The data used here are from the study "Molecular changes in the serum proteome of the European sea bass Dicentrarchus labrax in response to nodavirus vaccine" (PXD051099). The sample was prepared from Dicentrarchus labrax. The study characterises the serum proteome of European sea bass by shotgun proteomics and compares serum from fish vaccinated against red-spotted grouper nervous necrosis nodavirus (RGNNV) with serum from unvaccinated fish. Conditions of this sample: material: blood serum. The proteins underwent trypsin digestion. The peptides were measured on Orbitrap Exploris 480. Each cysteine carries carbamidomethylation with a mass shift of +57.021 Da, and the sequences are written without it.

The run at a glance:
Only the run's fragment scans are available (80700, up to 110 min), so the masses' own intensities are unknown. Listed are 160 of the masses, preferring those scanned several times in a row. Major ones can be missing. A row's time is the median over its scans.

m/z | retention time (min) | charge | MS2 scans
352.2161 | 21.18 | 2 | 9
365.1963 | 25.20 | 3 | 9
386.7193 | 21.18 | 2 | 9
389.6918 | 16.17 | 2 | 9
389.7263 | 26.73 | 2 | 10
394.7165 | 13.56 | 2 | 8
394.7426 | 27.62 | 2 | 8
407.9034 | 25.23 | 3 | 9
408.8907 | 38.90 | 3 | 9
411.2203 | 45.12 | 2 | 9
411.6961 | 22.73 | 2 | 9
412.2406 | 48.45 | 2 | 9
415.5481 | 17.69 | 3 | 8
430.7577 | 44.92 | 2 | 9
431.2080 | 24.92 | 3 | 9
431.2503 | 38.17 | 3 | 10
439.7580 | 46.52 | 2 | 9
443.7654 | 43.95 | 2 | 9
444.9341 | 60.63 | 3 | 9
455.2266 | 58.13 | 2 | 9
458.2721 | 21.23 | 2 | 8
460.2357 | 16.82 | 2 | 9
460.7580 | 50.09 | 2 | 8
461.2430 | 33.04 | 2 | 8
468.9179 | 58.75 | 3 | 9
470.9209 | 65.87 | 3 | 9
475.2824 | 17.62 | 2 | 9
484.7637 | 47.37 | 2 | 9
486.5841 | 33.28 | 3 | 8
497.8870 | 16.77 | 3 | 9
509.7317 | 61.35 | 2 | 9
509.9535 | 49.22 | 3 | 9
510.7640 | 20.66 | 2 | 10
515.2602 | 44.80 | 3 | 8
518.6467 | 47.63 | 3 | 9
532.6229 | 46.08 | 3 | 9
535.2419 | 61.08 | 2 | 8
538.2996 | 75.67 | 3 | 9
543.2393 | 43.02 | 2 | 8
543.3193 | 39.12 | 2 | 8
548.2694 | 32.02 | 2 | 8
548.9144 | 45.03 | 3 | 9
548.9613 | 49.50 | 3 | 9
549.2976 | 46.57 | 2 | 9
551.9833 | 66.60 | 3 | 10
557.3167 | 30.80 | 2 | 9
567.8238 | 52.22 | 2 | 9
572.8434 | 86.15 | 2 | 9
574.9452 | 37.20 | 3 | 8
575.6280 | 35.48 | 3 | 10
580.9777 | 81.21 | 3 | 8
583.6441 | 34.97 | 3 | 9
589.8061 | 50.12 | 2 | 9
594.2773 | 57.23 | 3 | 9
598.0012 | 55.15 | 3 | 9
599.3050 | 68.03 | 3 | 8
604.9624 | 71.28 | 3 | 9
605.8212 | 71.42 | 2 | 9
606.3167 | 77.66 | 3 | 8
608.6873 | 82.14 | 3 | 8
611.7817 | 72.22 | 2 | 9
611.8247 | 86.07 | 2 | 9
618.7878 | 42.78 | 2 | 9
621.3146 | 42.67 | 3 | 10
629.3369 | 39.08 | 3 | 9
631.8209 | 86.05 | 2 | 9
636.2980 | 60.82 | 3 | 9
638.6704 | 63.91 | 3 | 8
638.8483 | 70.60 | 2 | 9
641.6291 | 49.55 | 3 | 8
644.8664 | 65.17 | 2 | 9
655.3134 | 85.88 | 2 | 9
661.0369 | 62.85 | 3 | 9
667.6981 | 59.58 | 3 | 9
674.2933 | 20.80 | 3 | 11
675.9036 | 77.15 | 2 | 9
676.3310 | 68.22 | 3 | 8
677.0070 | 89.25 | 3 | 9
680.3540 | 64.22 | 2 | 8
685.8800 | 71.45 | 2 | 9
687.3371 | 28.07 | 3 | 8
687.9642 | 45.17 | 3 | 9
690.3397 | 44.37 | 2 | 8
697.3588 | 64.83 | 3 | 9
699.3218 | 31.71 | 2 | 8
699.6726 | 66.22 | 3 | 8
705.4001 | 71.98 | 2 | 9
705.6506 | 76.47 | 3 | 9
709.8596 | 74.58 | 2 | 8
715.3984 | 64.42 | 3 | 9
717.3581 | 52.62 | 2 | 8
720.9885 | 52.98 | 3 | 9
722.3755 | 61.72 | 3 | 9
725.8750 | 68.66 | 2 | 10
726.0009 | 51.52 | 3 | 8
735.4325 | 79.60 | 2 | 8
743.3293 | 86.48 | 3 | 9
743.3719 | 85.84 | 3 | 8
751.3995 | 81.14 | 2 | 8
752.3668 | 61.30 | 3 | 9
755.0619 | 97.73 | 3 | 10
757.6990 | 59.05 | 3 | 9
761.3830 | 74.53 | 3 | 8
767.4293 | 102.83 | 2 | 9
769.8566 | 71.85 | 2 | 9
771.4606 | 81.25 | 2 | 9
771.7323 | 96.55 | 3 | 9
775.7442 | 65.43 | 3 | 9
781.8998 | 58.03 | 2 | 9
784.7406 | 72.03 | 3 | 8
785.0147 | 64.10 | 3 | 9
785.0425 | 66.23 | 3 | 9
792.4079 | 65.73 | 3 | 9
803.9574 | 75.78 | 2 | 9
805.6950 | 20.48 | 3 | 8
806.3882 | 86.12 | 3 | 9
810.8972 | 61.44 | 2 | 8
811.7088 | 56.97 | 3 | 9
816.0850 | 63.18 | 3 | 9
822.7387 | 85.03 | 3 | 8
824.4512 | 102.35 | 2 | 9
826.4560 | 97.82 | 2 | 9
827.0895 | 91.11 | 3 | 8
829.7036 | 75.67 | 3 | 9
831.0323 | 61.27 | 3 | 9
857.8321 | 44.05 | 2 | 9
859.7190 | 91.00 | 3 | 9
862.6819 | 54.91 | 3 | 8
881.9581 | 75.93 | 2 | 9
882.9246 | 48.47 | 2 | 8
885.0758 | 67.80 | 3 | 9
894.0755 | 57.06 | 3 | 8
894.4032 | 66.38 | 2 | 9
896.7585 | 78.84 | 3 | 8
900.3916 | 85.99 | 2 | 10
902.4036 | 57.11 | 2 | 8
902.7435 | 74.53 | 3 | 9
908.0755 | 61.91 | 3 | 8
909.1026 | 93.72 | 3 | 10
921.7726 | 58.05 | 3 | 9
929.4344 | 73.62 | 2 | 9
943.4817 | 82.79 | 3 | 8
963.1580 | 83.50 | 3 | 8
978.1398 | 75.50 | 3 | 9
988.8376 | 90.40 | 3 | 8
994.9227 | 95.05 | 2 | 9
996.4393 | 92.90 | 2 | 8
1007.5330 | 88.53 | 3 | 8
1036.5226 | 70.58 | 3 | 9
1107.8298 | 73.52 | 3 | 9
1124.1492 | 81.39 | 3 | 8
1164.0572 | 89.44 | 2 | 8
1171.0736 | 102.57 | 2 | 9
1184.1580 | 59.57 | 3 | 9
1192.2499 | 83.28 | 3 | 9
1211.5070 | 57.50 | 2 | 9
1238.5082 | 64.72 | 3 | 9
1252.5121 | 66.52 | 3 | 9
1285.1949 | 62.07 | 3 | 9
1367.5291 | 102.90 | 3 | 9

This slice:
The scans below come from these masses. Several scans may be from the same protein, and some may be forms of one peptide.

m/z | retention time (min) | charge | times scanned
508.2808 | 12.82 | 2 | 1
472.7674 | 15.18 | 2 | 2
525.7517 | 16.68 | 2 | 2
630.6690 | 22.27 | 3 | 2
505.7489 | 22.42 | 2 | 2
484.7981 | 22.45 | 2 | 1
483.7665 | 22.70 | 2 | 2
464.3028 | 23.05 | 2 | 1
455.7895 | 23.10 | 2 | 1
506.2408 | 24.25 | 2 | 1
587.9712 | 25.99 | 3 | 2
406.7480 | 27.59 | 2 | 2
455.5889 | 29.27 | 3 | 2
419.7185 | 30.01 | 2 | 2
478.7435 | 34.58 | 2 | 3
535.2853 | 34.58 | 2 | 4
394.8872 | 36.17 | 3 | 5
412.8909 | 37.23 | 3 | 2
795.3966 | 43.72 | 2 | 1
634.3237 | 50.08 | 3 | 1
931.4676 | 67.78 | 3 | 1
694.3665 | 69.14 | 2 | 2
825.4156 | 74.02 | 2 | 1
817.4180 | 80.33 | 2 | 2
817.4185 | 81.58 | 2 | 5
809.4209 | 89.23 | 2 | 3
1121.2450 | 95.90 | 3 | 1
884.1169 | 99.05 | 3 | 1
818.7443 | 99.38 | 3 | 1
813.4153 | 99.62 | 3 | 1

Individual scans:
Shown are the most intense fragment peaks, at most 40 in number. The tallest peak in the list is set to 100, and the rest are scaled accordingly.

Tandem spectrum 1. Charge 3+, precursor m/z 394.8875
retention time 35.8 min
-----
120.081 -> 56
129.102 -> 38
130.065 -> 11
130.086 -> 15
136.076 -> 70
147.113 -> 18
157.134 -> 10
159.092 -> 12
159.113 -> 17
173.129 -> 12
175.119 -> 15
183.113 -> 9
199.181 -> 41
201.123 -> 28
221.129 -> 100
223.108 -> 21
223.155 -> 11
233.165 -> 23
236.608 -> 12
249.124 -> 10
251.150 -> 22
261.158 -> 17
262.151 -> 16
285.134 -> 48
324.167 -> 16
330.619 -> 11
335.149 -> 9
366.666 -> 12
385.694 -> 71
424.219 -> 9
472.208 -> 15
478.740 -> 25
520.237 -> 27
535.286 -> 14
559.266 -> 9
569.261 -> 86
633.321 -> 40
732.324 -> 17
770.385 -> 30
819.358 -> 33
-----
Peak identities: 175.119 [y1] | 262.151 [y2] | 520.237 [y4] | 633.321 [y5] | 770.385 [y6] | 385.694 [y6 2+] | 478.740 [y8 2+] | 535.286 [y9 2+] | 199.181 [a2] | 324.167 [SVH internal]
Proposed sequence: LISVHIEESR, near certain
From: B30.2/SPRY domain-containing protein (si:ch211-14a17.10, A0A8P4GA14)
Probably co-isolated: TFLSYPHCR (3+), giving 249.124 [b2] | 335.149 [y2] | 472.208 [y3] | 569.261 [y4] | 732.324 [y5] | 819.358 [y6]

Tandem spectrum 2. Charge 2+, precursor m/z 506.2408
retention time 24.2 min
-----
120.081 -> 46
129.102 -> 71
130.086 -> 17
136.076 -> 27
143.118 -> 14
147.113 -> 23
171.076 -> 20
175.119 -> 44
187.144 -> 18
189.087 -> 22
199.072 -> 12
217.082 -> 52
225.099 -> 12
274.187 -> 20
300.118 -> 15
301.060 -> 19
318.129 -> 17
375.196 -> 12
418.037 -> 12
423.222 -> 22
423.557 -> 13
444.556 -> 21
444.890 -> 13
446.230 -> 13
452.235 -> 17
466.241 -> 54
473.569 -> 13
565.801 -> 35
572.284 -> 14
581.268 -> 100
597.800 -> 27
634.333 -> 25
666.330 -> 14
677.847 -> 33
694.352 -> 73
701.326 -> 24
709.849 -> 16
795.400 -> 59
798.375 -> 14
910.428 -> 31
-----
Peak identities: 175.119 [y1] | 466.241 [y3] | 581.268 [y4] | 694.352 [y5] | 795.400 [y6] | 910.428 [y7] | 217.082 [b2] | 318.129 [b3] | 199.072 [b2-H2O] | 300.118 [b3-H2O] | 189.087 [a2] | 136.076 [imm. Y]
Proposed sequence: TN[+0.9840]TIDYQR, near certain
From: B30.2/SPRY domain-containing protein (si:ch211-14a17.10, A0A8P4GA14)

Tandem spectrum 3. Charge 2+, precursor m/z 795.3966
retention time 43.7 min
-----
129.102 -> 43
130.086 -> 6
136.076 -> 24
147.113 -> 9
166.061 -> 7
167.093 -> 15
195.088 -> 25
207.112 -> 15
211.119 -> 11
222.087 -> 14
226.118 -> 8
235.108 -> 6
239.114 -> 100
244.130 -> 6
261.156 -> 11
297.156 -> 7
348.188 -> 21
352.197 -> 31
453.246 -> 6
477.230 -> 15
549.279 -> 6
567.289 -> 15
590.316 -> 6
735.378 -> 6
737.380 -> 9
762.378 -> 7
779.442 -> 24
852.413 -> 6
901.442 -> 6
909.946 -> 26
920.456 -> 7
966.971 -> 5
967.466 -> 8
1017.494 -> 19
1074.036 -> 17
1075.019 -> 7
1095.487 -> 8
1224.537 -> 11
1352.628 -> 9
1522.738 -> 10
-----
Peak identities: 147.113 [y1] | 129.102 [y1-H2O] | 130.086 [y1-NH3] | 453.246 [y4-NH3]
Proposed sequence: DAGSTM[+15.9949]LELVSVHSK, toss-up
From: B30.2/SPRY domain-containing protein (si:ch211-14a17.10, A0A8P4GA14), if the peptide is right
Probably co-isolated: THITNPAQGLKENEDFIESNK (3+), giving 239.114 [b2] | 261.156 [y2] | 348.188 [y3] | 352.197 [b3] | 477.230 [y4] | 567.289 [b5] | 590.316 [y5] | 735.378 [b7] | 737.380 [y6] | 852.413 [y7] | 920.456 [b9] | 1224.537 [y10] | 1352.628 [y11] | 1522.738 [y13]

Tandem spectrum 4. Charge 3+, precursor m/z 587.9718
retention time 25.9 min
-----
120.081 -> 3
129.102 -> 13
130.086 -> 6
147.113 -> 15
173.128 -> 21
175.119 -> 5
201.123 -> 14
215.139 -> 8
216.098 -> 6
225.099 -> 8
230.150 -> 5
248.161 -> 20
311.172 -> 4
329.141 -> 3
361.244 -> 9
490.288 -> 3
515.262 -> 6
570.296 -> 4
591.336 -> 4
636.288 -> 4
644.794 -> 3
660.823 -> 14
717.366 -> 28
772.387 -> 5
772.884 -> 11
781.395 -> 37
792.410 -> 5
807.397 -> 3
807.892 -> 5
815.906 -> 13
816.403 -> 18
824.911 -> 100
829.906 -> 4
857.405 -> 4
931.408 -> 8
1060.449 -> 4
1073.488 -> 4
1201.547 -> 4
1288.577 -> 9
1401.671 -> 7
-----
Peak identities: 147.113 [y1] | 248.161 [y2] | 361.244 [y3] | 490.288 [y4] | 591.336 [y5] | 792.410 [y7] | 660.823 [y11 2+] | 717.366 [y12 2+] | 781.395 [y13 2+] | 824.911 [y14 2+] | 201.123 [b2] | 1401.671 [b12] | 129.102 [y1-H2O] | 130.086 [y1-NH3] | 230.150 [y2-H2O] | 772.387 [y13-H2O 2+] | 772.884 [y13-NH3 2+] | 815.906 [y14-H2O 2+] | 816.403 [y14-NH3 2+] | 311.172 [b3-H2O] | 173.128 [a2] | 215.139 [LT internal] | 216.098 [SQ internal]
Proposed sequence: ISQLNREESNTELTK, near certain
From: B30.2/SPRY domain-containing protein (si:ch211-14a17.10, A0A8P4GA14)

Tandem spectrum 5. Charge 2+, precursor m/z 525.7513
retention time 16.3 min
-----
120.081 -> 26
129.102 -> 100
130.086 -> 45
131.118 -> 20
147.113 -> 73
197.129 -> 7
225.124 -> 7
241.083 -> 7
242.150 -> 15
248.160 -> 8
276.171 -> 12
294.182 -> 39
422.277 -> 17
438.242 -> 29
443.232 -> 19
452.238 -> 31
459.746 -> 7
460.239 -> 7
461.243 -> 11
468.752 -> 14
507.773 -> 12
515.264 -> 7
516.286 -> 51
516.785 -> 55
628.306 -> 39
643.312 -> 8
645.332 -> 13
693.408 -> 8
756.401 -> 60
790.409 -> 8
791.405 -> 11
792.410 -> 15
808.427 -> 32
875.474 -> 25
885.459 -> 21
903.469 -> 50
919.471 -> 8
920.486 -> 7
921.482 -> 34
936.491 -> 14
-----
Against scan 4, the neutral mass is about 711.41 Da lighter. Shared peaks include scan 4's y1, y2 and y7.
Peak identities: 147.113 [y1] | 248.160 [y2] | 792.410 [y7] | 129.102 [y1-H2O] | 130.086 [y1-NH3] | 241.083 [b2-H2O]
Proposed sequence: EESNTELTK, very likely
From: B30.2/SPRY domain-containing protein (si:ch211-14a17.10, A0A8P4GA14)

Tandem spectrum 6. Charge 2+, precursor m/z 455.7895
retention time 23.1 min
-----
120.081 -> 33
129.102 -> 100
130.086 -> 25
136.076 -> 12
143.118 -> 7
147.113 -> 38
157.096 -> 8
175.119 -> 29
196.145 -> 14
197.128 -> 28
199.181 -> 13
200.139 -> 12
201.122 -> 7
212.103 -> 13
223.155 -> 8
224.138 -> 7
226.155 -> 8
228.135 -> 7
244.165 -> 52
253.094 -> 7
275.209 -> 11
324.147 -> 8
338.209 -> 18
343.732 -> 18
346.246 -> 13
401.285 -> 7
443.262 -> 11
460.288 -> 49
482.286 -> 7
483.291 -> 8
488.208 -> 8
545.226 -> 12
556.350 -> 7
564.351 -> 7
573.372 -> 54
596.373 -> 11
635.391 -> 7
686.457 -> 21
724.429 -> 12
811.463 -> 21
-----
Peak identities: 147.113 [y1] | 275.209 [y2] | 346.246 [y3] | 460.288 [y4] | 573.372 [y5] | 686.457 [y6] | 343.732 [y6 2+] | 338.209 [b3] | 129.102 [y1-H2O] | 130.086 [y1-NH3] | 443.262 [y4-NH3] | 556.350 [y5-NH3] | 197.128 [a2]
Proposed sequence: [-17.0265]-QLLLNAKK, near certain
From: B30.2/SPRY domain-containing protein (si:ch211-14a17.10, A0A8P4GA14)

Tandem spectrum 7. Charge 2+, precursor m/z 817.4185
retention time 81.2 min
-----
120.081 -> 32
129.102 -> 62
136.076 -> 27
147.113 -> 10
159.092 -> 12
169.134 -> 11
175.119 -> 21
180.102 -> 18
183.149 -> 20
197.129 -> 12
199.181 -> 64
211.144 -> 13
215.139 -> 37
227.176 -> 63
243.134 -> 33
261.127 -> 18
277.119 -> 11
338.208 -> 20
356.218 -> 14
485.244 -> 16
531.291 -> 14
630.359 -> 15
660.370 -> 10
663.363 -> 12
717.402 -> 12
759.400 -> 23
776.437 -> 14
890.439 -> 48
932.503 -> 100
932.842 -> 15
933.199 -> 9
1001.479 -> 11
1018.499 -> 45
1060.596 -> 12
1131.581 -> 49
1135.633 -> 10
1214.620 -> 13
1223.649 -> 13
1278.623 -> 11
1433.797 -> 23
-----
Peak identities: 175.119 [y1] | 531.291 [y4] | 630.359 [y5] | 759.400 [y6] | 890.439 [y7] | 1018.499 [y8] | 1131.581 [y9] | 1278.623 [y10] | 243.134 [b2] | 356.218 [b3] | 1001.479 [y8-NH3] | 1214.620 [y10-CH4SO] | 338.208 [b3-H2O] | 485.244 [b4-H2O] | 215.139 [a2]
Proposed sequence: EILM[+15.9949]LQMEVENLR, near certain
From: B30.2/SPRY domain-containing protein (si:ch211-14a17.10, A0A8P4GA14)

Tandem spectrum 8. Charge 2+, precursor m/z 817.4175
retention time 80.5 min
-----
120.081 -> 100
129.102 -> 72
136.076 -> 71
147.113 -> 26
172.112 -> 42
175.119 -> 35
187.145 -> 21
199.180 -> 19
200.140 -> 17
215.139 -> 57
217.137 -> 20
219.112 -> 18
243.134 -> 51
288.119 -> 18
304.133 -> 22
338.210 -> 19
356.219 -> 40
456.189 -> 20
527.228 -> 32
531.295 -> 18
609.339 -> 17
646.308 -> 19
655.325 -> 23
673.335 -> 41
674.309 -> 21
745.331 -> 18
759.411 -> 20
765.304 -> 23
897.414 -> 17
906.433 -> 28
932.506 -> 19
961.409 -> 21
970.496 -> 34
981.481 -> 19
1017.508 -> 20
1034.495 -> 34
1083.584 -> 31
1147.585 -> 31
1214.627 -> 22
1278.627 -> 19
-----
Same precursor as scan 7. A modification may sit on another residue here, which would move the fragments between the two sites. The peaks in common include that scan's b2, b3, y1, y4, y6 and y10.
Peak identities: 175.119 [y1] | 531.295 [y4] | 759.411 [y6] | 906.433 [y7] | 1034.495 [y8] | 1147.585 [y9] | 1278.627 [y10] | 243.134 [b2] | 356.219 [b3] | 970.496 [y8-CH4SO] | 1083.584 [y9-CH4SO] | 1214.627 [y10-CH4SO] | 338.210 [b3-H2O] | 215.139 [a2]
Proposed sequence: EILMLQM[+15.9949]EVENLR, near certain
From: B30.2/SPRY domain-containing protein (si:ch211-14a17.10, A0A8P4GA14)

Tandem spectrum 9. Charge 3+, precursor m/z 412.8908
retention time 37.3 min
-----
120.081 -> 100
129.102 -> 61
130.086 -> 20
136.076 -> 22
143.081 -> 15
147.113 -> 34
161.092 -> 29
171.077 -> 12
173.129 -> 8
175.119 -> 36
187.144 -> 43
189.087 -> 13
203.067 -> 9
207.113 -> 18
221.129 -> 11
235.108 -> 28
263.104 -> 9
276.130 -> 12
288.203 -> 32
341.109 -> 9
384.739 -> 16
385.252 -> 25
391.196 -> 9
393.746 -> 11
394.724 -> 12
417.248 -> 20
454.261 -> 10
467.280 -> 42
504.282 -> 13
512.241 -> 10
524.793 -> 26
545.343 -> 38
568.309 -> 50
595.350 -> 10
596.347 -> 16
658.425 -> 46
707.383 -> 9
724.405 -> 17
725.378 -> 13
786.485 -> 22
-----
Peak identities: 175.119 [y1] | 288.203 [y2] | 417.248 [y3] | 545.343 [y4] | 658.425 [y5] | 786.485 [y6] | 393.746 [y6 2+] | 467.280 [y7 2+] | 524.793 [y8 2+] | 568.309 [y9 2+] | 189.087 [b2] | 384.739 [y6-H2O 2+] | 171.077 [b2-H2O] | 161.092 [a2] | 203.067 [SD internal] | 235.108 [DF-CO internal] | 263.104 [DF internal] | 120.081 [imm. F]
Proposed sequence: TSDFQLKELR, near certain
From: B30.2/SPRY domain-containing protein (si:ch211-14a17.10, A0A8P4GA14)

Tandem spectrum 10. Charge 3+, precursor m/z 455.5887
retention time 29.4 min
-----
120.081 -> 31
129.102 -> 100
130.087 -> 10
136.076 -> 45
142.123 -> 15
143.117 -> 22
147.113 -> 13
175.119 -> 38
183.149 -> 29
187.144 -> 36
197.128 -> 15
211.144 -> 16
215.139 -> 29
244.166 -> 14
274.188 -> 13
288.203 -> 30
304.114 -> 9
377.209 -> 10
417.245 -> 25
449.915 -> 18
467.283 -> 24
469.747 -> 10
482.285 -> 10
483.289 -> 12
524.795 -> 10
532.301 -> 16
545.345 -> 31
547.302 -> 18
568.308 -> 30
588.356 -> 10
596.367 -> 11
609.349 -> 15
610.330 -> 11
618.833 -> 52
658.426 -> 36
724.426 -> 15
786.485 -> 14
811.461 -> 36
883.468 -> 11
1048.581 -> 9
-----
Compared with scan 9, this peptide measures about 128.09 Da heavier. Shared peaks include that scan's y2, y3, y4, y5, y6, y7 2+, y8 2+ and y9 2+.
Peak identities: 175.119 [y1] | 288.203 [y2] | 417.245 [y3] | 545.345 [y4] | 658.426 [y5] | 786.485 [y6] | 467.283 [y7 2+] | 1048.581 [y8] | 524.795 [y8 2+] | 568.308 [y9 2+] | 618.833 [y10 2+] | 610.330 [y10-NH3 2+] | 449.915 [precursor-NH3 3+] | 304.114 [TSD internal] | 120.081 [imm. F]
Proposed sequence: KTSDFQLKELR, near certain
From: B30.2/SPRY domain-containing protein (si:ch211-14a17.10, A0A8P4GA14)

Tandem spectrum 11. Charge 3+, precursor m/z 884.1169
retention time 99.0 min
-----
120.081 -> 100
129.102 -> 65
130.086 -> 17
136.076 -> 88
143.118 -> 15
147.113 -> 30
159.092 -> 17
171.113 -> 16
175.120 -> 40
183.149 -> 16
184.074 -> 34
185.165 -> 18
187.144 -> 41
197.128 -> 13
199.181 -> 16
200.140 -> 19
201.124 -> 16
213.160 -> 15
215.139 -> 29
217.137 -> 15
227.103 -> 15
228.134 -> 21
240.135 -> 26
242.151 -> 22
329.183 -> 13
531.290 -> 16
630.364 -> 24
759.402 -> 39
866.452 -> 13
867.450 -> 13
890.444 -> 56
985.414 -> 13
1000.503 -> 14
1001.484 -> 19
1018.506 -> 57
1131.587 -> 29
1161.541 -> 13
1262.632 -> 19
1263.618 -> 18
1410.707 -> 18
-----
Peak identities: 175.120 [y1] | 531.290 [y4] | 630.364 [y5] | 759.402 [y6] | 890.444 [y7] | 1018.506 [y8] | 1131.587 [y9] | 1262.632 [y10] | 1161.541 [b10] | 1001.484 [y8-NH3]
Proposed sequence: EESNTELTKEILMLQMEVENLR with an M+1 precursor, very likely
From: B30.2/SPRY domain-containing protein (si:ch211-14a17.10, A0A8P4GA14)

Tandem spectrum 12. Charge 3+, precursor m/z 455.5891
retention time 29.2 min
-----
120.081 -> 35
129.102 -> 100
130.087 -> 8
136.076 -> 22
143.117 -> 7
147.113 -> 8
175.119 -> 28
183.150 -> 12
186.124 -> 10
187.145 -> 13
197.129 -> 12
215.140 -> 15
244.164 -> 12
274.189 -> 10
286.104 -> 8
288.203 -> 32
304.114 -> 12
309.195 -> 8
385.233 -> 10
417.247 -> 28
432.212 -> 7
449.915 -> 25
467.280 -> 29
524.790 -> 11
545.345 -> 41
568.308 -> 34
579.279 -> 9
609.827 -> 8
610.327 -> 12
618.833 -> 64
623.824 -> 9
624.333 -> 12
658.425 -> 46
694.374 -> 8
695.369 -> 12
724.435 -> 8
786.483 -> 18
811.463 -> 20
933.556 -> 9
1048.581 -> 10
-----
The same precursor as scan 10 and at about the same time. Shared peaks include scan 10's y4, y5, y6, y7 2+, y8, y8 2+, y9 2+ and y10 2+.
Peak identities: 175.119 [y1] | 288.203 [y2] | 417.247 [y3] | 545.345 [y4] | 658.425 [y5] | 786.483 [y6] | 933.556 [y7] | 467.280 [y7 2+] | 1048.581 [y8] | 524.790 [y8 2+] | 568.308 [y9 2+] | 618.833 [y10 2+] | 432.212 [b4] | 579.279 [b5] | 385.233 [y6-NH3 2+] | 609.827 [y10-H2O 2+] | 610.327 [y10-NH3 2+] | 449.915 [precursor-NH3 3+] | 286.104 [TSD-H2O internal] | 304.114 [TSD internal] | 120.081 [imm. F]
Proposed sequence: KTSDFQLKELR, near certain
From: B30.2/SPRY domain-containing protein (si:ch211-14a17.10, A0A8P4GA14)

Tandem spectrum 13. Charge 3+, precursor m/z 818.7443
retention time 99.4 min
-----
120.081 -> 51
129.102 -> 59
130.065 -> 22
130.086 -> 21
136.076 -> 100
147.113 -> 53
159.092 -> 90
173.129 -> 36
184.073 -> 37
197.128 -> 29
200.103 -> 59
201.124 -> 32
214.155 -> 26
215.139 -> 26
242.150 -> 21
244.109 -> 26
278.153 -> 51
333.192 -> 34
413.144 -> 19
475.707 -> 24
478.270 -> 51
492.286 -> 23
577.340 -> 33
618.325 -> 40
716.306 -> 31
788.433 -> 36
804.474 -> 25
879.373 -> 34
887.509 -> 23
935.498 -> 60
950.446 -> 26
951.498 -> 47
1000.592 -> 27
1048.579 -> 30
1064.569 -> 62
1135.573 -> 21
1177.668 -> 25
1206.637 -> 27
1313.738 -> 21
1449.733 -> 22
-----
Peak identities: 147.113 [y1] | 278.153 [y2] | 478.270 [y4] | 577.340 [y5] | 951.498 [y8] | 1177.668 [y10] | 788.433 [y14 2+] | 242.150 [b2] | 716.306 [b6] | 879.373 [b7] | 129.102 [y1-H2O] | 130.086 [y1-NH3] | 1000.592 [y9-CH4SO] | 214.155 [a2] | 173.129 [SI-CO internal] | 200.103 [AQ internal] | 201.124 [SI internal] | 136.076 [imm. Y]
Proposed sequence: QLEETDYAQAQLIM[+15.9949]NIVSIMK, near certain
From: B30.2/SPRY domain-containing protein (si:ch211-14a17.10, A0A8P4GA14)
Probably co-isolated: WGADGTIFAVGVEWK (2+), giving 244.109 [b2] | 333.192 [y2] | 618.325 [y5] | 935.498 [y8] | 1048.579 [y9] | 1449.733 [y14]

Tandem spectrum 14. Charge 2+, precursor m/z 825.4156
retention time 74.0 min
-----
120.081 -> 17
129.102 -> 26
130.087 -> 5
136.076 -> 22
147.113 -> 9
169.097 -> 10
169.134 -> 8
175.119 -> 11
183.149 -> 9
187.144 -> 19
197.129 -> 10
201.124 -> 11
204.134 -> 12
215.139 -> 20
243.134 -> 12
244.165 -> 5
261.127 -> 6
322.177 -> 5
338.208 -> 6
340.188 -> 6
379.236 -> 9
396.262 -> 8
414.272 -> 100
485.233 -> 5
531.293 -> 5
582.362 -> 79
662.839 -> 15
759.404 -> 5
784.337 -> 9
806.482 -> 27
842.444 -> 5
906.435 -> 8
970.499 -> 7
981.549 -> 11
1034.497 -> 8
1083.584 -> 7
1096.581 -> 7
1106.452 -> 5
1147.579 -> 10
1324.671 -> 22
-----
Relative to scan 7, the neutral mass is about 15.99 Da heavier. Recurring here: scan 7's b2, y1, y4 and y6. Moved by the same mass: that scan's y7 to 906.435, y8 to 1034.497, y9 to 1147.579.
Peak identities: 175.119 [y1] | 531.293 [y4] | 759.404 [y6] | 906.435 [y7] | 1034.497 [y8] | 1147.579 [y9] | 243.134 [b2] | 842.444 [y7-CH4SO] | 970.499 [y8-CH4SO] | 1083.584 [y9-CH4SO] | 338.208 [b3-H2O] | 215.139 [a2]
Proposed sequence: EILM[+15.9949]LQM[+15.9949]EVENLR, near certain
From: B30.2/SPRY domain-containing protein (si:ch211-14a17.10, A0A8P4GA14)

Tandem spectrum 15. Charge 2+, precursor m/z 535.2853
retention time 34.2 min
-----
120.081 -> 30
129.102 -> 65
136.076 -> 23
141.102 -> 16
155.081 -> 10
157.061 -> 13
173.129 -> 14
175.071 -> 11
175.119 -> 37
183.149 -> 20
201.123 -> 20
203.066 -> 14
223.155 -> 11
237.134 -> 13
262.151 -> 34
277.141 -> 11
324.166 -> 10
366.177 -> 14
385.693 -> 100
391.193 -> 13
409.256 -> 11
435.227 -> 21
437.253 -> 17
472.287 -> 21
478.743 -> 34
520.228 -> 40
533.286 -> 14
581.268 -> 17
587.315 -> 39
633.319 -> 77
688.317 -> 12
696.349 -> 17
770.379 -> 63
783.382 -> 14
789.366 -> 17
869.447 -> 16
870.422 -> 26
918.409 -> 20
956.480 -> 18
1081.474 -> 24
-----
Compared with scan 1, this peptide measures about 113.08 Da lighter. The peaks in common include that scan's y1, y2, y5, y6, y6 2+ and y8 2+.
Peak identities: 175.119 [y1] | 262.151 [y2] | 391.193 [y3] | 633.319 [y5] | 770.379 [y6] | 385.693 [y6 2+] | 869.447 [y7] | 435.227 [y7 2+] | 956.480 [y8] | 478.743 [y8 2+] | 201.123 [b2] | 437.253 [b4] | 173.129 [a2] | 409.256 [a4] | 237.134 [VH internal] | 324.166 [SVH internal]
Proposed sequence: ISVHIEESR, near certain
From: B30.2/SPRY domain-containing protein (si:ch211-14a17.10, A0A8P4GA14)

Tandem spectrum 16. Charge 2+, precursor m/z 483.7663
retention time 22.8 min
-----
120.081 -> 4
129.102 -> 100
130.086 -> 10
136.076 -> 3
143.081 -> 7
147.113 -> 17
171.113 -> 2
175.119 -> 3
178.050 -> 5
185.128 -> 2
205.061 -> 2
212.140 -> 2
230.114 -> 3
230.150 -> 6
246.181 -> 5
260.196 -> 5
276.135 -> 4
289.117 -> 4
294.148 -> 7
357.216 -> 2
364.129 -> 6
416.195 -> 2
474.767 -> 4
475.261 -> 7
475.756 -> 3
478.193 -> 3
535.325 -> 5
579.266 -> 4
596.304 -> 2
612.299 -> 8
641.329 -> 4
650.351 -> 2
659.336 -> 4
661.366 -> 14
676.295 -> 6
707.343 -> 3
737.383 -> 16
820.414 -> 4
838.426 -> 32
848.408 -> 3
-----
Compared with scan 10, the neutral mass is about 398.23 Da lighter. Moved by the same mass: that scan's y4 to 147.113 (y1 here), y5 to 260.196 (y2 here), y8 to 650.351 (y5 here).
Peak identities: 147.113 [y1] | 260.196 [y2] | 535.325 [y4] | 650.351 [y5] | 737.383 [y6] | 838.426 [y7] | 230.150 [b2] | 707.343 [b6] | 820.414 [b7] | 129.102 [y1-H2O] | 130.086 [y1-NH3] | 212.140 [b2-H2O] | 478.193 [SDFQ internal] | 120.081 [imm. F]
Proposed sequence: KTSDFQLK, near certain
From: B30.2/SPRY domain-containing protein (si:ch211-14a17.10, A0A8P4GA14)

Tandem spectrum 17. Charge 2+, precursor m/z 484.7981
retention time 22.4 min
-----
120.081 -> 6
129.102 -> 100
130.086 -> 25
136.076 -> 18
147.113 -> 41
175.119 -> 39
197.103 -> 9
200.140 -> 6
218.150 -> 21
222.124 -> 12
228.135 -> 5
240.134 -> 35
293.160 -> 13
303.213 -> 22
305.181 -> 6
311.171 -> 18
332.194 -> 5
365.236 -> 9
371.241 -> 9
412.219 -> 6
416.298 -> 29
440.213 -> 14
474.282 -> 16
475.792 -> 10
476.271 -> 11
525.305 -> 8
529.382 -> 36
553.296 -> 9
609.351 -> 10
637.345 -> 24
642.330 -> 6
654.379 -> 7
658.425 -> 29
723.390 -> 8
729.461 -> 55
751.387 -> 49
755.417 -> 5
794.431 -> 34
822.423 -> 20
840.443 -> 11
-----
Peak identities: 175.119 [y1] | 303.213 [y2] | 416.298 [y3] | 529.382 [y4] | 658.425 [y5] | 729.461 [y6] | 365.236 [y6 2+] | 240.134 [b2] | 311.171 [b3] | 440.213 [b4] | 553.296 [b5] | 222.124 [b2-H2O] | 293.160 [b3-H2O] | 412.219 [a4] | 525.305 [a5] | 475.792 [precursor-H2O 2+] | 200.140 [KA internal]
Proposed sequence: [-17.0265]-QKAELLKR, near certain
From: B30.2/SPRY domain-containing protein (si:ch211-14a17.10, A0A8P4GA14)
Probably co-isolated: GRIFYNAK (2+), giving 147.113 [y1] | 218.150 [y2] | 332.194 [y3] | 474.282 [b4] | 637.345 [b5] | 751.387 [b6] | 822.423 [b7]

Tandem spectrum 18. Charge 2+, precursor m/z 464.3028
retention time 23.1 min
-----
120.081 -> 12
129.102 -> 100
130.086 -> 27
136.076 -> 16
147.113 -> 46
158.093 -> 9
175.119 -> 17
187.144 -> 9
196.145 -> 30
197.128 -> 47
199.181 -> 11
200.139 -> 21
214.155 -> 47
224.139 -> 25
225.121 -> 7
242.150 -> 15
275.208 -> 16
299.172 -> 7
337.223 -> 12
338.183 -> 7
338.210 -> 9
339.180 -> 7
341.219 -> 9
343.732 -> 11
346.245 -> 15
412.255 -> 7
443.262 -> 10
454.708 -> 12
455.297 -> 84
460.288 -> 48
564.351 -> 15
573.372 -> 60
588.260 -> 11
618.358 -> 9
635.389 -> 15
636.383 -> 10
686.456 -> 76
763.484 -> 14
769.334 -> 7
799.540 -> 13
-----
Compared with scan 6, this peptide measures about 17.03 Da heavier. Shared peaks include that scan's y1, y2, y3, y4, y5, y6 and y6 2+.
Peak identities: 147.113 [y1] | 275.208 [y2] | 346.245 [y3] | 460.288 [y4] | 573.372 [y5] | 686.456 [y6] | 343.732 [y6 2+] | 799.540 [y7] | 242.150 [b2] | 129.102 [y1-H2O] | 130.086 [y1-NH3] | 443.262 [y4-NH3] | 224.139 [b2-H2O] | 225.121 [b2-NH3] | 337.223 [b3-H2O] | 338.210 [b3-NH3] | 564.351 [b5-H2O] | 635.389 [b6-H2O] | 763.484 [b7-H2O] | 214.155 [a2] | 455.297 [precursor-H2O 2+] | 200.139 [AK internal] | 299.172 [LNA internal] | 341.219 [LLN internal] | 412.255 [LLNA internal]
Proposed sequence: QLLLNAKK, near certain
From: B30.2/SPRY domain-containing protein (si:ch211-14a17.10, A0A8P4GA14)

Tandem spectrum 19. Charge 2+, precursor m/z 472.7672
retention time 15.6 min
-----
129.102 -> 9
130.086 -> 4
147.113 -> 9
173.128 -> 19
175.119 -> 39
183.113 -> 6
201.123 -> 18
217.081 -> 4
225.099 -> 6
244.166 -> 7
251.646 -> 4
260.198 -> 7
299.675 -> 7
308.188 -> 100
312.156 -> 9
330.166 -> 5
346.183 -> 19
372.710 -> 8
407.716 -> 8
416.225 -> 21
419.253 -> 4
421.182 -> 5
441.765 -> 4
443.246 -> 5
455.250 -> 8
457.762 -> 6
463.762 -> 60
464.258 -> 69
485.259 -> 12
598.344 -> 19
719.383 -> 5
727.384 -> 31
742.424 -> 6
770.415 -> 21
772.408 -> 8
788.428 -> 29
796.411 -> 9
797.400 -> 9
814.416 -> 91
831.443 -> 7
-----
Peak identities: 175.119 [y1] | 346.183 [y3] | 251.646 [y4 2+] | 308.188 [y5 2+] | 372.710 [y6 2+] | 831.443 [y7] | 416.225 [y7 2+] | 201.123 [b2] | 330.166 [b3] | 443.246 [b4] | 770.415 [b7] | 485.259 [y4-NH3] | 598.344 [y5-NH3] | 299.675 [y5-NH3 2+] | 727.384 [y6-NH3] | 814.416 [y7-NH3] | 407.716 [y7-NH3 2+] | 183.113 [b2-H2O] | 312.156 [b3-H2O] | 173.128 [a2] | 742.424 [a7] | 463.762 [precursor-H2O 2+] | 464.258 [precursor-NH3 2+] | 217.081 [SE internal]
Proposed sequence: ISELRGNR, near certain
From: B30.2/SPRY domain-containing protein (si:ch211-14a17.10, A0A8P4GA14)

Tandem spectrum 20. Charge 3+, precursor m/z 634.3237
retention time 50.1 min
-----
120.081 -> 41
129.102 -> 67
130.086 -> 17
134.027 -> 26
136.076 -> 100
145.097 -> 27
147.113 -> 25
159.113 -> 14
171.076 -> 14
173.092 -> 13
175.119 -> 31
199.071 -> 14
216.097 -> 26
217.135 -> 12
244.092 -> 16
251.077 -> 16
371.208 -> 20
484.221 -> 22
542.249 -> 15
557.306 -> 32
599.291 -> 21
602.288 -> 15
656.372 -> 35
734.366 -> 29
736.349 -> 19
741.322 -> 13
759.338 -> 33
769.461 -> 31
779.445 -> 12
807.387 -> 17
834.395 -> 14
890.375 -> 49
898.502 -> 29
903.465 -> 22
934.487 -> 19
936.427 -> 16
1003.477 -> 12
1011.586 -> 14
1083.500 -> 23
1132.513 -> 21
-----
Peak identities: 147.113 [y1] | 371.208 [y3] | 557.306 [y5] | 656.372 [y6] | 769.461 [y7] | 898.502 [y8] | 1011.586 [y9] | 759.338 [b8] | 890.375 [b9] | 1003.477 [b10] | 1132.513 [b11] | 129.102 [y1-H2O] | 130.086 [y1-NH3] | 741.322 [b8-H2O] | 216.097 [AGS internal] | 244.092 [DAG internal]
Proposed sequence: GNRDAGSTMLELVSVHSK, very likely
From: B30.2/SPRY domain-containing protein (si:ch211-14a17.10, A0A8P4GA14)

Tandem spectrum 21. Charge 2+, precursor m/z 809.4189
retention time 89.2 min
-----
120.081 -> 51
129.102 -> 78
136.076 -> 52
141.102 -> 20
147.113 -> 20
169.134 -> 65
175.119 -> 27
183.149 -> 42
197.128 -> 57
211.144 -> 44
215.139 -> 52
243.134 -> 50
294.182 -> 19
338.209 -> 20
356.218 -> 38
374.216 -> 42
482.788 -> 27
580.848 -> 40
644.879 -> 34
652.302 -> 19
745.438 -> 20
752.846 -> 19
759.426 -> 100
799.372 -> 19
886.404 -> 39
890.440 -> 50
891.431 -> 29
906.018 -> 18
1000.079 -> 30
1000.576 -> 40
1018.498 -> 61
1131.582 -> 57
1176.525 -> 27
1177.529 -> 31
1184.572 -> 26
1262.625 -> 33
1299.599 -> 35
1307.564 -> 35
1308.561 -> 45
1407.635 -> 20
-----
Against scan 8, this peptide measures about 16.00 Da lighter. Shared peaks include that scan's b2, b3 and y1. Moved by the same mass: that scan's y7 to 890.440, y8 to 1018.498, y9 to 1131.582, y10 to 1262.625.
Peak identities: 175.119 [y1] | 890.440 [y7] | 1018.498 [y8] | 1131.582 [y9] | 1262.625 [y10] | 243.134 [b2] | 356.218 [b3] | 338.209 [b3-H2O] | 215.139 [a2]
Proposed sequence: EILMLQMEVENLR, near certain
From: B30.2/SPRY domain-containing protein (si:ch211-14a17.10, A0A8P4GA14)

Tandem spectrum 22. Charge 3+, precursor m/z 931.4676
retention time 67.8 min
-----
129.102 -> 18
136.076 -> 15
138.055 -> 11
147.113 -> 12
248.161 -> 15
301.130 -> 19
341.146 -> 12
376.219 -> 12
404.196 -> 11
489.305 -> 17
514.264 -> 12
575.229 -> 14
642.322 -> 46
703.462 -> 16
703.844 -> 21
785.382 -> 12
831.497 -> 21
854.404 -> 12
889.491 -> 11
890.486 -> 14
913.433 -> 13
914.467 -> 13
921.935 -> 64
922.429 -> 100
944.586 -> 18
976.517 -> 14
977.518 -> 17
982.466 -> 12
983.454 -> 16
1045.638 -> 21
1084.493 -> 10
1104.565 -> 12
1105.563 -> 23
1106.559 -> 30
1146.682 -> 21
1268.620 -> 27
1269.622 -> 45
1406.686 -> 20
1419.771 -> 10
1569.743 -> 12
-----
Peak identities: 147.113 [y1] | 248.161 [y2] | 376.219 [y3] | 489.305 [y4] | 831.497 [y7] | 944.586 [y8] | 1045.638 [y9] | 1146.682 [y10] | 1419.771 [y13] | 514.264 [b4] | 642.322 [b5] | 854.404 [b7] | 983.454 [b8] | 1084.493 [b9] | 129.102 [y1-H2O] | 341.146 [QPD internal]
Proposed sequence: ERVEQPDQ[+0.9840]TTSTSDATTLQTLLQTK, toss-up; else ERVEQPDQTTSTSDATTLQTLLQTK with an M+1 precursor, toss-up
The 1 Da shift has two readings: isotope or deamidation.
From: B30.2/SPRY domain-containing protein (si:ch211-14a17.10, A0A8P4GA14)

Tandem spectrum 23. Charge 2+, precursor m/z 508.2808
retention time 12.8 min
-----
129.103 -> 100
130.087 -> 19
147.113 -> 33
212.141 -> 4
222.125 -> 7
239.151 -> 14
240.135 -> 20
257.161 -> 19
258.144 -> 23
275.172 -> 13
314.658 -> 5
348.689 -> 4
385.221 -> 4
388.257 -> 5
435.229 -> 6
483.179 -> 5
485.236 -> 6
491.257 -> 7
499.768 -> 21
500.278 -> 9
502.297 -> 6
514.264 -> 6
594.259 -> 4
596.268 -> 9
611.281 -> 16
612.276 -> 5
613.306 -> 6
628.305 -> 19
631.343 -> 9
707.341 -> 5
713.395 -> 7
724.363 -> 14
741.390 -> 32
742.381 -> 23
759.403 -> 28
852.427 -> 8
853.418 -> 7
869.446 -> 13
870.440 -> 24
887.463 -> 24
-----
Peak identities: 147.113 [y1] | 275.172 [y2] | 388.257 [y3] | 502.297 [y4] | 631.343 [y5] | 759.403 [y6] | 887.463 [y7] | 257.161 [b2] | 385.221 [b3] | 514.264 [b4] | 628.305 [b5] | 314.658 [b5 2+] | 741.390 [b6] | 869.446 [b7] | 435.229 [b7 2+] | 129.103 [y1-H2O] | 130.087 [y1-NH3] | 258.144 [y2-NH3] | 742.381 [y6-NH3] | 870.440 [y7-NH3] | 239.151 [b2-H2O] | 240.135 [b2-NH3] | 611.281 [b5-NH3] | 724.363 [b6-NH3] | 852.427 [b7-NH3] | 713.395 [a6] | 499.768 [precursor-NH3 2+] | 485.236 [QENI internal]
Proposed sequence: KQQENIQK, near certain
From: B30.2/SPRY domain-containing protein (si:ch211-14a17.10, A0A8P4GA14)

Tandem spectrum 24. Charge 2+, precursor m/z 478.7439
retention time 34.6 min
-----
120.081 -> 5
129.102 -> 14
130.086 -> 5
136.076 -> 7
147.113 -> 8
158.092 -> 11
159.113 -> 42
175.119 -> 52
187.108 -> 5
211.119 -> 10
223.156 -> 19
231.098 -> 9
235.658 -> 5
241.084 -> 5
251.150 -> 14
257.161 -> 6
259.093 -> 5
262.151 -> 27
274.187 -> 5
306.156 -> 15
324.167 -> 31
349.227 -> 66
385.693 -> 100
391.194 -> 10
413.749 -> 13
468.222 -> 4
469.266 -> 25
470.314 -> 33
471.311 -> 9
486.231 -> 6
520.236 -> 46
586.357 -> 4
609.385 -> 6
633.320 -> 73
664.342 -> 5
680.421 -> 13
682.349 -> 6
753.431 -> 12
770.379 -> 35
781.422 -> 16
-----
Against scan 15, this peptide measures about 113.08 Da lighter. Shared peaks include that scan's y1, y2, y3, y5, y6 and y6 2+. Moved by the same mass: that scan's b4 to 324.167 (b3 here).
Peak identities: 175.119 [y1] | 262.151 [y2] | 391.194 [y3] | 520.236 [y4] | 633.320 [y5] | 770.379 [y6] | 385.693 [y6 2+] | 187.108 [b2] | 324.167 [b3] | 158.092 [y1-NH3] | 306.156 [b3-H2O] | 159.113 [a2] | 223.156 [HI-CO internal] | 231.098 [EE-CO internal] | 241.084 [EE-H2O internal] | 251.150 [HI internal] | 259.093 [EE internal]
Proposed sequence: SVHIEESR, near certain
From: B30.2/SPRY domain-containing protein (si:ch211-14a17.10, A0A8P4GA14)

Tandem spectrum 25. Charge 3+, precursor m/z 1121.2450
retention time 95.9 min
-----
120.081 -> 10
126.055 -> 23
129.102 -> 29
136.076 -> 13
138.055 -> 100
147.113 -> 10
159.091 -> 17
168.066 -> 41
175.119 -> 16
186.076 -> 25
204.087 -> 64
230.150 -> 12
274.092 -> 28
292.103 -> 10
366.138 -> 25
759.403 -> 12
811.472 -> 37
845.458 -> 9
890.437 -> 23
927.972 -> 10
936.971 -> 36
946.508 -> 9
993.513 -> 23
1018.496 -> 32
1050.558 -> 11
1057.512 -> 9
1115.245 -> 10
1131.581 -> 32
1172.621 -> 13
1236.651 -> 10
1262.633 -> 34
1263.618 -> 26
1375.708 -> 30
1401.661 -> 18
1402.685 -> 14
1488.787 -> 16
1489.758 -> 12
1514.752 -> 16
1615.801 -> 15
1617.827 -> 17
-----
Peak identities: 175.119 [y1] | 759.403 [y6] | 890.437 [y7] | 1018.496 [y8] | 1131.581 [y9] | 1262.633 [y10] | 1375.708 [y11] | 1488.787 [y12] | 1617.827 [y13] | 1057.512 [b9] | 1401.661 [b12] | 1514.752 [b13] | 1615.801 [b14] | 936.971 [b16 2+] | 993.513 [b17 2+] | 927.972 [b16-H2O 2+] | 1115.245 [precursor-NH3 3+]
Proposed sequence: ISQLNREESNTELTKEILMLQMEVENLR with an M+1 precursor, very likely
From: B30.2/SPRY domain-containing protein (si:ch211-14a17.10, A0A8P4GA14)

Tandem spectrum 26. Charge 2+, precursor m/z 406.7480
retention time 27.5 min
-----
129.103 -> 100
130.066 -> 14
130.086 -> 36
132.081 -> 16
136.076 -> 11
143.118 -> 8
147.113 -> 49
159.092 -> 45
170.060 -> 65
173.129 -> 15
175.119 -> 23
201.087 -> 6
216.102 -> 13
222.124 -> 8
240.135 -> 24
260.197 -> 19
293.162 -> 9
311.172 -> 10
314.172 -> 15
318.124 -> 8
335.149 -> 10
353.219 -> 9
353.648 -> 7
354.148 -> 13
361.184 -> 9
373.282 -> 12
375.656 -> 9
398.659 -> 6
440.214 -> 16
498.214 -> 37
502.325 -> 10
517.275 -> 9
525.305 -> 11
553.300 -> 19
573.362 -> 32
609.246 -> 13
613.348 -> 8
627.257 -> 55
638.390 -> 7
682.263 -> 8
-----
Compared with scan 17, the neutral mass is about 156.10 Da lighter. Shared peaks include scan 17's b2, b3, b4 and b5. Moved by the same mass: scan 17's y2 to 147.113 (y1 here), y3 to 260.197 (y2 here), y4 to 373.282 (y3 here), y5 to 502.325 (y4 here), y6 to 573.362 (y5 here).
Peak identities: 147.113 [y1] | 260.197 [y2] | 373.282 [y3] | 502.325 [y4] | 573.362 [y5] | 240.135 [b2] | 311.172 [b3] | 440.214 [b4] | 553.300 [b5] | 129.103 [y1-H2O] | 130.086 [y1-NH3] | 222.124 [b2-H2O] | 293.162 [b3-H2O] | 525.305 [a5] | 314.172 [AEL internal]
Proposed sequence: [-17.0265]-QKAELLK, near certain
From: B30.2/SPRY domain-containing protein (si:ch211-14a17.10, A0A8P4GA14)

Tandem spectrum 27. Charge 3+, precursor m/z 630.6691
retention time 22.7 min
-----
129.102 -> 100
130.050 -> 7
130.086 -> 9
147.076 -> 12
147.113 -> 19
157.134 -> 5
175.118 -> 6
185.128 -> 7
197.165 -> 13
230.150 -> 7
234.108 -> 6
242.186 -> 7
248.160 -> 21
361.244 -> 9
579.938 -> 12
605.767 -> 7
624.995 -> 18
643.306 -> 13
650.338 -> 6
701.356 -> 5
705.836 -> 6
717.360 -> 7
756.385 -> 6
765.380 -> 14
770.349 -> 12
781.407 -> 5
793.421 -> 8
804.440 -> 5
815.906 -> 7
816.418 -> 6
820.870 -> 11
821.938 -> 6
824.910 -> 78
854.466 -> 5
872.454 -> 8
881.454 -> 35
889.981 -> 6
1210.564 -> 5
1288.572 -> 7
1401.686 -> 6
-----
Against scan 4, this peptide measures about 128.09 Da heavier. Recurring here: that scan's y1, y2, y3, y12 2+ and y14 2+.
Peak identities: 147.113 [y1] | 248.160 [y2] | 361.244 [y3] | 717.360 [y12 2+] | 824.910 [y14 2+] | 881.454 [y15 2+] | 242.186 [b2] | 650.338 [b11 2+] | 765.380 [b13 2+] | 872.454 [b15 2+] | 129.102 [y1-H2O] | 130.086 [y1-NH3] | 230.150 [y2-H2O] | 815.906 [y14-H2O 2+] | 756.385 [b13-H2O 2+] | 624.995 [precursor-NH3 3+]
Proposed sequence: KISQLNREESNTELTK, near certain
From: B30.2/SPRY domain-containing protein (si:ch211-14a17.10, A0A8P4GA14)

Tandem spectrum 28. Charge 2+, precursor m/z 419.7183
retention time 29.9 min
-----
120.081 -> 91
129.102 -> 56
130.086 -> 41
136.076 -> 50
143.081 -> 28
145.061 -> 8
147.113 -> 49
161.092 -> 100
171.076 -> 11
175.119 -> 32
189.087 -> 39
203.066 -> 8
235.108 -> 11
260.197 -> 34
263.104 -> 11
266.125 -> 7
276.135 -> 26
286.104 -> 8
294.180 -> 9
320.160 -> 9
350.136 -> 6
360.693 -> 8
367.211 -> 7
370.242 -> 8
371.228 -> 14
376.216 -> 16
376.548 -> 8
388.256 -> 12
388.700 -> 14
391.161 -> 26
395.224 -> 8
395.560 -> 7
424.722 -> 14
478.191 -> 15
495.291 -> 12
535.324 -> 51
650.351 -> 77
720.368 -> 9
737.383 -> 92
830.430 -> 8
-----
Compared with scan 16, the neutral mass is about 128.10 Da lighter. Shared peaks include scan 16's y1, y2, y4, y5 and y6.
Peak identities: 147.113 [y1] | 260.197 [y2] | 388.256 [y3] | 535.324 [y4] | 650.351 [y5] | 737.383 [y6] | 189.087 [b2] | 129.102 [y1-H2O] | 130.086 [y1-NH3] | 370.242 [y3-H2O] | 371.228 [y3-NH3] | 171.076 [b2-H2O] | 286.104 [b3-H2O] | 161.092 [a2] | 203.066 [SD internal] | 235.108 [DF-CO internal] | 263.104 [DF internal] | 276.135 [FQ internal] | 350.136 [SDF internal] | 391.161 [DFQ internal] | 478.191 [SDFQ internal] | 120.081 [imm. F]
Proposed sequence: TSDFQLK, near certain
From: B30.2/SPRY domain-containing protein (si:ch211-14a17.10, A0A8P4GA14)

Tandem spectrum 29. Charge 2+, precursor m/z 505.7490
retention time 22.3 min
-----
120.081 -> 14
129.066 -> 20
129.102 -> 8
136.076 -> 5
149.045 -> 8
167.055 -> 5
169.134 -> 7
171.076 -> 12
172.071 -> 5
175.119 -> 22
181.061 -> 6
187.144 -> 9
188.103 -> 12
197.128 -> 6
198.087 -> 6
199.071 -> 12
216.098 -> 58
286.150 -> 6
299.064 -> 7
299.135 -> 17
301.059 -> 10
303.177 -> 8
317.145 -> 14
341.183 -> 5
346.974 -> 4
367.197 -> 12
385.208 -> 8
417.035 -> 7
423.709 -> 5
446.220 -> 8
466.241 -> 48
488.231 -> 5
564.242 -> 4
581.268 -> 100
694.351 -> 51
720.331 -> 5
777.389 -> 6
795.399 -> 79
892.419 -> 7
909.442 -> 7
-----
Relative to scan 2, this peptide measures about 0.98 Da lighter. The peaks in common include that scan's y1, y3, y4, y5 and y6. Shifted by that mass: that scan's b2 to 216.098, b3 to 317.145, y7 to 909.442.
Peak identities: 175.119 [y1] | 303.177 [y2] | 466.241 [y3] | 581.268 [y4] | 694.351 [y5] | 795.399 [y6] | 909.442 [y7] | 216.098 [b2] | 317.145 [b3] | 286.150 [y2-NH3] | 564.242 [y4-NH3] | 777.389 [y6-H2O] | 892.419 [y7-NH3] | 446.220 [y7-H2O 2+] | 198.087 [b2-H2O] | 199.071 [b2-NH3] | 299.135 [b3-H2O] | 188.103 [a2] | 136.076 [imm. Y]
Proposed sequence: TNTIDYQR, near certain
From: B30.2/SPRY domain-containing protein (si:ch211-14a17.10, A0A8P4GA14)

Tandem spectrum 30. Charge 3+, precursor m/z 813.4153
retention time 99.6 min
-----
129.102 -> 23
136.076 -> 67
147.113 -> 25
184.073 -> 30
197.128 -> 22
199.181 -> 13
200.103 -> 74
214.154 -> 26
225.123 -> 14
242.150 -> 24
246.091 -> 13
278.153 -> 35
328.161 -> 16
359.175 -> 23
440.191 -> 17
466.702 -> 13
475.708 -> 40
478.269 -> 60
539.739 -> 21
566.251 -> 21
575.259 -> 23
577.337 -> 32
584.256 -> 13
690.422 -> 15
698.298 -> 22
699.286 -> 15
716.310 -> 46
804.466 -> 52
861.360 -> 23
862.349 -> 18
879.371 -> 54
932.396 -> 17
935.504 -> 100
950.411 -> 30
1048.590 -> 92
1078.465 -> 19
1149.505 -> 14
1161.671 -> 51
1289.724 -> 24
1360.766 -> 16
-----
Relative to scan 13, the neutral mass is about 15.99 Da lighter. Recurring here: that scan's b2, b6, b7, y1, y2, y4 and y5. Shifted by that mass: that scan's y8 to 935.504, y10 to 1161.671.
Peak identities: 147.113 [y1] | 278.153 [y2] | 478.269 [y4] | 577.337 [y5] | 690.422 [y6] | 804.466 [y7] | 935.504 [y8] | 1048.590 [y9] | 1161.671 [y10] | 1289.724 [y11] | 1360.766 [y12] | 242.150 [b2] | 716.310 [b6] | 879.371 [b7] | 950.411 [b8] | 1078.465 [b9] | 1149.505 [b10] | 129.102 [y1-H2O] | 225.123 [b2-NH3] | 584.256 [b5-NH3] | 698.298 [b6-H2O] | 699.286 [b6-NH3] | 861.360 [b7-H2O] | 862.349 [b7-NH3] | 932.396 [b8-H2O] | 214.154 [a2] | 200.103 [AQ internal] | 246.091 [MN internal] | 328.161 [QAQ internal] | 359.175 [IMN internal] | 136.076 [imm. Y]
Proposed sequence: QLEETDYAQAQLIMNIVSIMK, near certain
From: B30.2/SPRY domain-containing protein (si:ch211-14a17.10, A0A8P4GA14)

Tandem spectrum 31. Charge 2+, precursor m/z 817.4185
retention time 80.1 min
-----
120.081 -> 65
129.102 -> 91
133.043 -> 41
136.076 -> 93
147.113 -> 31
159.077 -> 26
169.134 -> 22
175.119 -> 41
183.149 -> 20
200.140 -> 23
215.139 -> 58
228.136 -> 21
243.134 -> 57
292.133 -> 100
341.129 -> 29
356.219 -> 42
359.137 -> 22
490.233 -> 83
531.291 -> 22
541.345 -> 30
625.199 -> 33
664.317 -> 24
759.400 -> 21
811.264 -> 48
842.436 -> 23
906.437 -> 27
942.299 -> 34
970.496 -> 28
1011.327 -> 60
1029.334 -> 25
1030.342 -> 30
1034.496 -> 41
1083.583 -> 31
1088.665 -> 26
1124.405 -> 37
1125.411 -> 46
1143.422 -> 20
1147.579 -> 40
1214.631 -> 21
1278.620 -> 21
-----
Same precursor as scan 7. A modification may sit on another residue here, which would move the fragments between the two sites. Shared peaks include scan 7's b2, b3, y1, y4, y6 and y10.
Peak identities: 175.119 [y1] | 531.291 [y4] | 759.400 [y6] | 906.437 [y7] | 1034.496 [y8] | 1147.579 [y9] | 1278.620 [y10] | 243.134 [b2] | 356.219 [b3] | 842.436 [y7-CH4SO] | 970.496 [y8-CH4SO] | 1083.583 [y9-CH4SO] | 215.139 [a2]
Proposed sequence: EILMLQM[+15.9949]EVENLR, near certain
From: B30.2/SPRY domain-containing protein (si:ch211-14a17.10, A0A8P4GA14)

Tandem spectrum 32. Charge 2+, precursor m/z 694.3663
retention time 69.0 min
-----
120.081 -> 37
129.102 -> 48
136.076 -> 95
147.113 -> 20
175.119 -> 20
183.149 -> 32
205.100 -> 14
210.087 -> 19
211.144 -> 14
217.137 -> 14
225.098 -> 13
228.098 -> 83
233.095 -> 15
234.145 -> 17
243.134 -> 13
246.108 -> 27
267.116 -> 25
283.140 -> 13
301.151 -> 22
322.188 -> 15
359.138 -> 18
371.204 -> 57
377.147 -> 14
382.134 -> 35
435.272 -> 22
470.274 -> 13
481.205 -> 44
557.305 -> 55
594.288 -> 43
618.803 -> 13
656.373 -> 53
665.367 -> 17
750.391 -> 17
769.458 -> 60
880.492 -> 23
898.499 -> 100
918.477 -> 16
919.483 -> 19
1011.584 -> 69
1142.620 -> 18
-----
Compared with scan 20, this peptide measures about 513.23 Da lighter. Recurring here: scan 20's y1, y3, y5, y6, y7, y8 and y9. Moved by the same mass: scan 20's b8 to 246.108 (b3 here), b9 to 377.147 (b4 here).
Peak identities: 147.113 [y1] | 234.145 [y2] | 371.204 [y3] | 470.274 [y4] | 557.305 [y5] | 656.373 [y6] | 769.458 [y7] | 898.499 [y8] | 1011.584 [y9] | 1142.620 [y10] | 246.108 [b3] | 377.147 [b4] | 129.102 [y1-H2O] | 880.492 [y8-H2O] | 228.098 [b3-H2O] | 359.138 [b4-H2O] | 205.100 [TM-CO internal] | 225.098 [HS internal] | 233.095 [TM internal] | 243.134 [LE internal]
Proposed sequence: GSTMLELVSVHSK, near certain
From: B30.2/SPRY domain-containing protein (si:ch211-14a17.10, A0A8P4GA14)

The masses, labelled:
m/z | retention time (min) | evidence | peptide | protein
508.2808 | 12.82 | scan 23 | KQQENIQK | si:ch211-14a17.10
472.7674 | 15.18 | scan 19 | ISELRGNR | si:ch211-14a17.10
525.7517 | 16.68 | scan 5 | EESNTELTK | si:ch211-14a17.10
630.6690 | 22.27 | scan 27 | KISQLNREESNTELTK | si:ch211-14a17.10
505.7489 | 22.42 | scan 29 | TNTIDYQR | si:ch211-14a17.10
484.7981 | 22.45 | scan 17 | [-17.0265]-QKAELLKR | si:ch211-14a17.10
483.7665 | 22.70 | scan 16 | KTSDFQLK | si:ch211-14a17.10
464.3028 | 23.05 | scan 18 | QLLLNAKK | si:ch211-14a17.10
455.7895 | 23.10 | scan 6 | [-17.0265]-QLLLNAKK | si:ch211-14a17.10
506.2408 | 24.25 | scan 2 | TN[+0.9840]TIDYQR | si:ch211-14a17.10
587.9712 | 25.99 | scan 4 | ISQLNREESNTELTK | si:ch211-14a17.10
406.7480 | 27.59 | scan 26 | [-17.0265]-QKAELLK | si:ch211-14a17.10
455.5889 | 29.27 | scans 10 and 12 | KTSDFQLKELR | si:ch211-14a17.10
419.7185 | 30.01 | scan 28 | TSDFQLK | si:ch211-14a17.10
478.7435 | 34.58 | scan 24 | SVHIEESR | si:ch211-14a17.10
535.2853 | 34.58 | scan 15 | ISVHIEESR | si:ch211-14a17.10
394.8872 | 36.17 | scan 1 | LISVHIEESR | si:ch211-14a17.10
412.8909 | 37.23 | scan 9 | TSDFQLKELR | si:ch211-14a17.10
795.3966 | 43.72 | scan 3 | DAGSTM[+15.9949]LELVSVHSK (uncertain) | si:ch211-14a17.10, if the peptide is right
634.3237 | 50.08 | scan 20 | GNRDAGSTMLELVSVHSK | si:ch211-14a17.10
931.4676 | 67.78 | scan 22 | ERVEQPDQ[+0.9840]TTSTSDATTLQTLLQTK (uncertain) | si:ch211-14a17.10
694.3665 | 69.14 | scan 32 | GSTMLELVSVHSK | si:ch211-14a17.10
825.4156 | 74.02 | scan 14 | EILM[+15.9949]LQM[+15.9949]EVENLR | si:ch211-14a17.10
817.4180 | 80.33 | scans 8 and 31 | EILMLQM[+15.9949]EVENLR | si:ch211-14a17.10
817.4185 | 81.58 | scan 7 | EILM[+15.9949]LQMEVENLR | si:ch211-14a17.10
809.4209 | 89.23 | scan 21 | EILMLQMEVENLR | si:ch211-14a17.10
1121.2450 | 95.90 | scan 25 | ISQLNREESNTELTKEILMLQMEVENLR with an M+1 precursor | si:ch211-14a17.10
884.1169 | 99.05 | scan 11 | EESNTELTKEILMLQMEVENLR with an M+1 precursor | si:ch211-14a17.10
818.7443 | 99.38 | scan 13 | QLEETDYAQAQLIM[+15.9949]NIVSIMK | si:ch211-14a17.10
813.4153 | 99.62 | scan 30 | QLEETDYAQAQLIMNIVSIMK | si:ch211-14a17.10

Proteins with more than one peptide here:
- Scans 1, 2, 4, 5, 6, 7, 8, 9, 10, 11, 12, 13, 14, 15, 16, 17, 18, 19, 20, 21, 22, 23, 24, 25, 26, 27, 28, 29, 30, 31 and 32: 23 peptides of B30.2/SPRY domain-containing protein (si:ch211-14a17.10, A0A8P4GA14). These scans cover residues 252-274, 281-298, 302-356, 364-392 and 396-420 of its 1580 residues. Scan 3 may belong here too.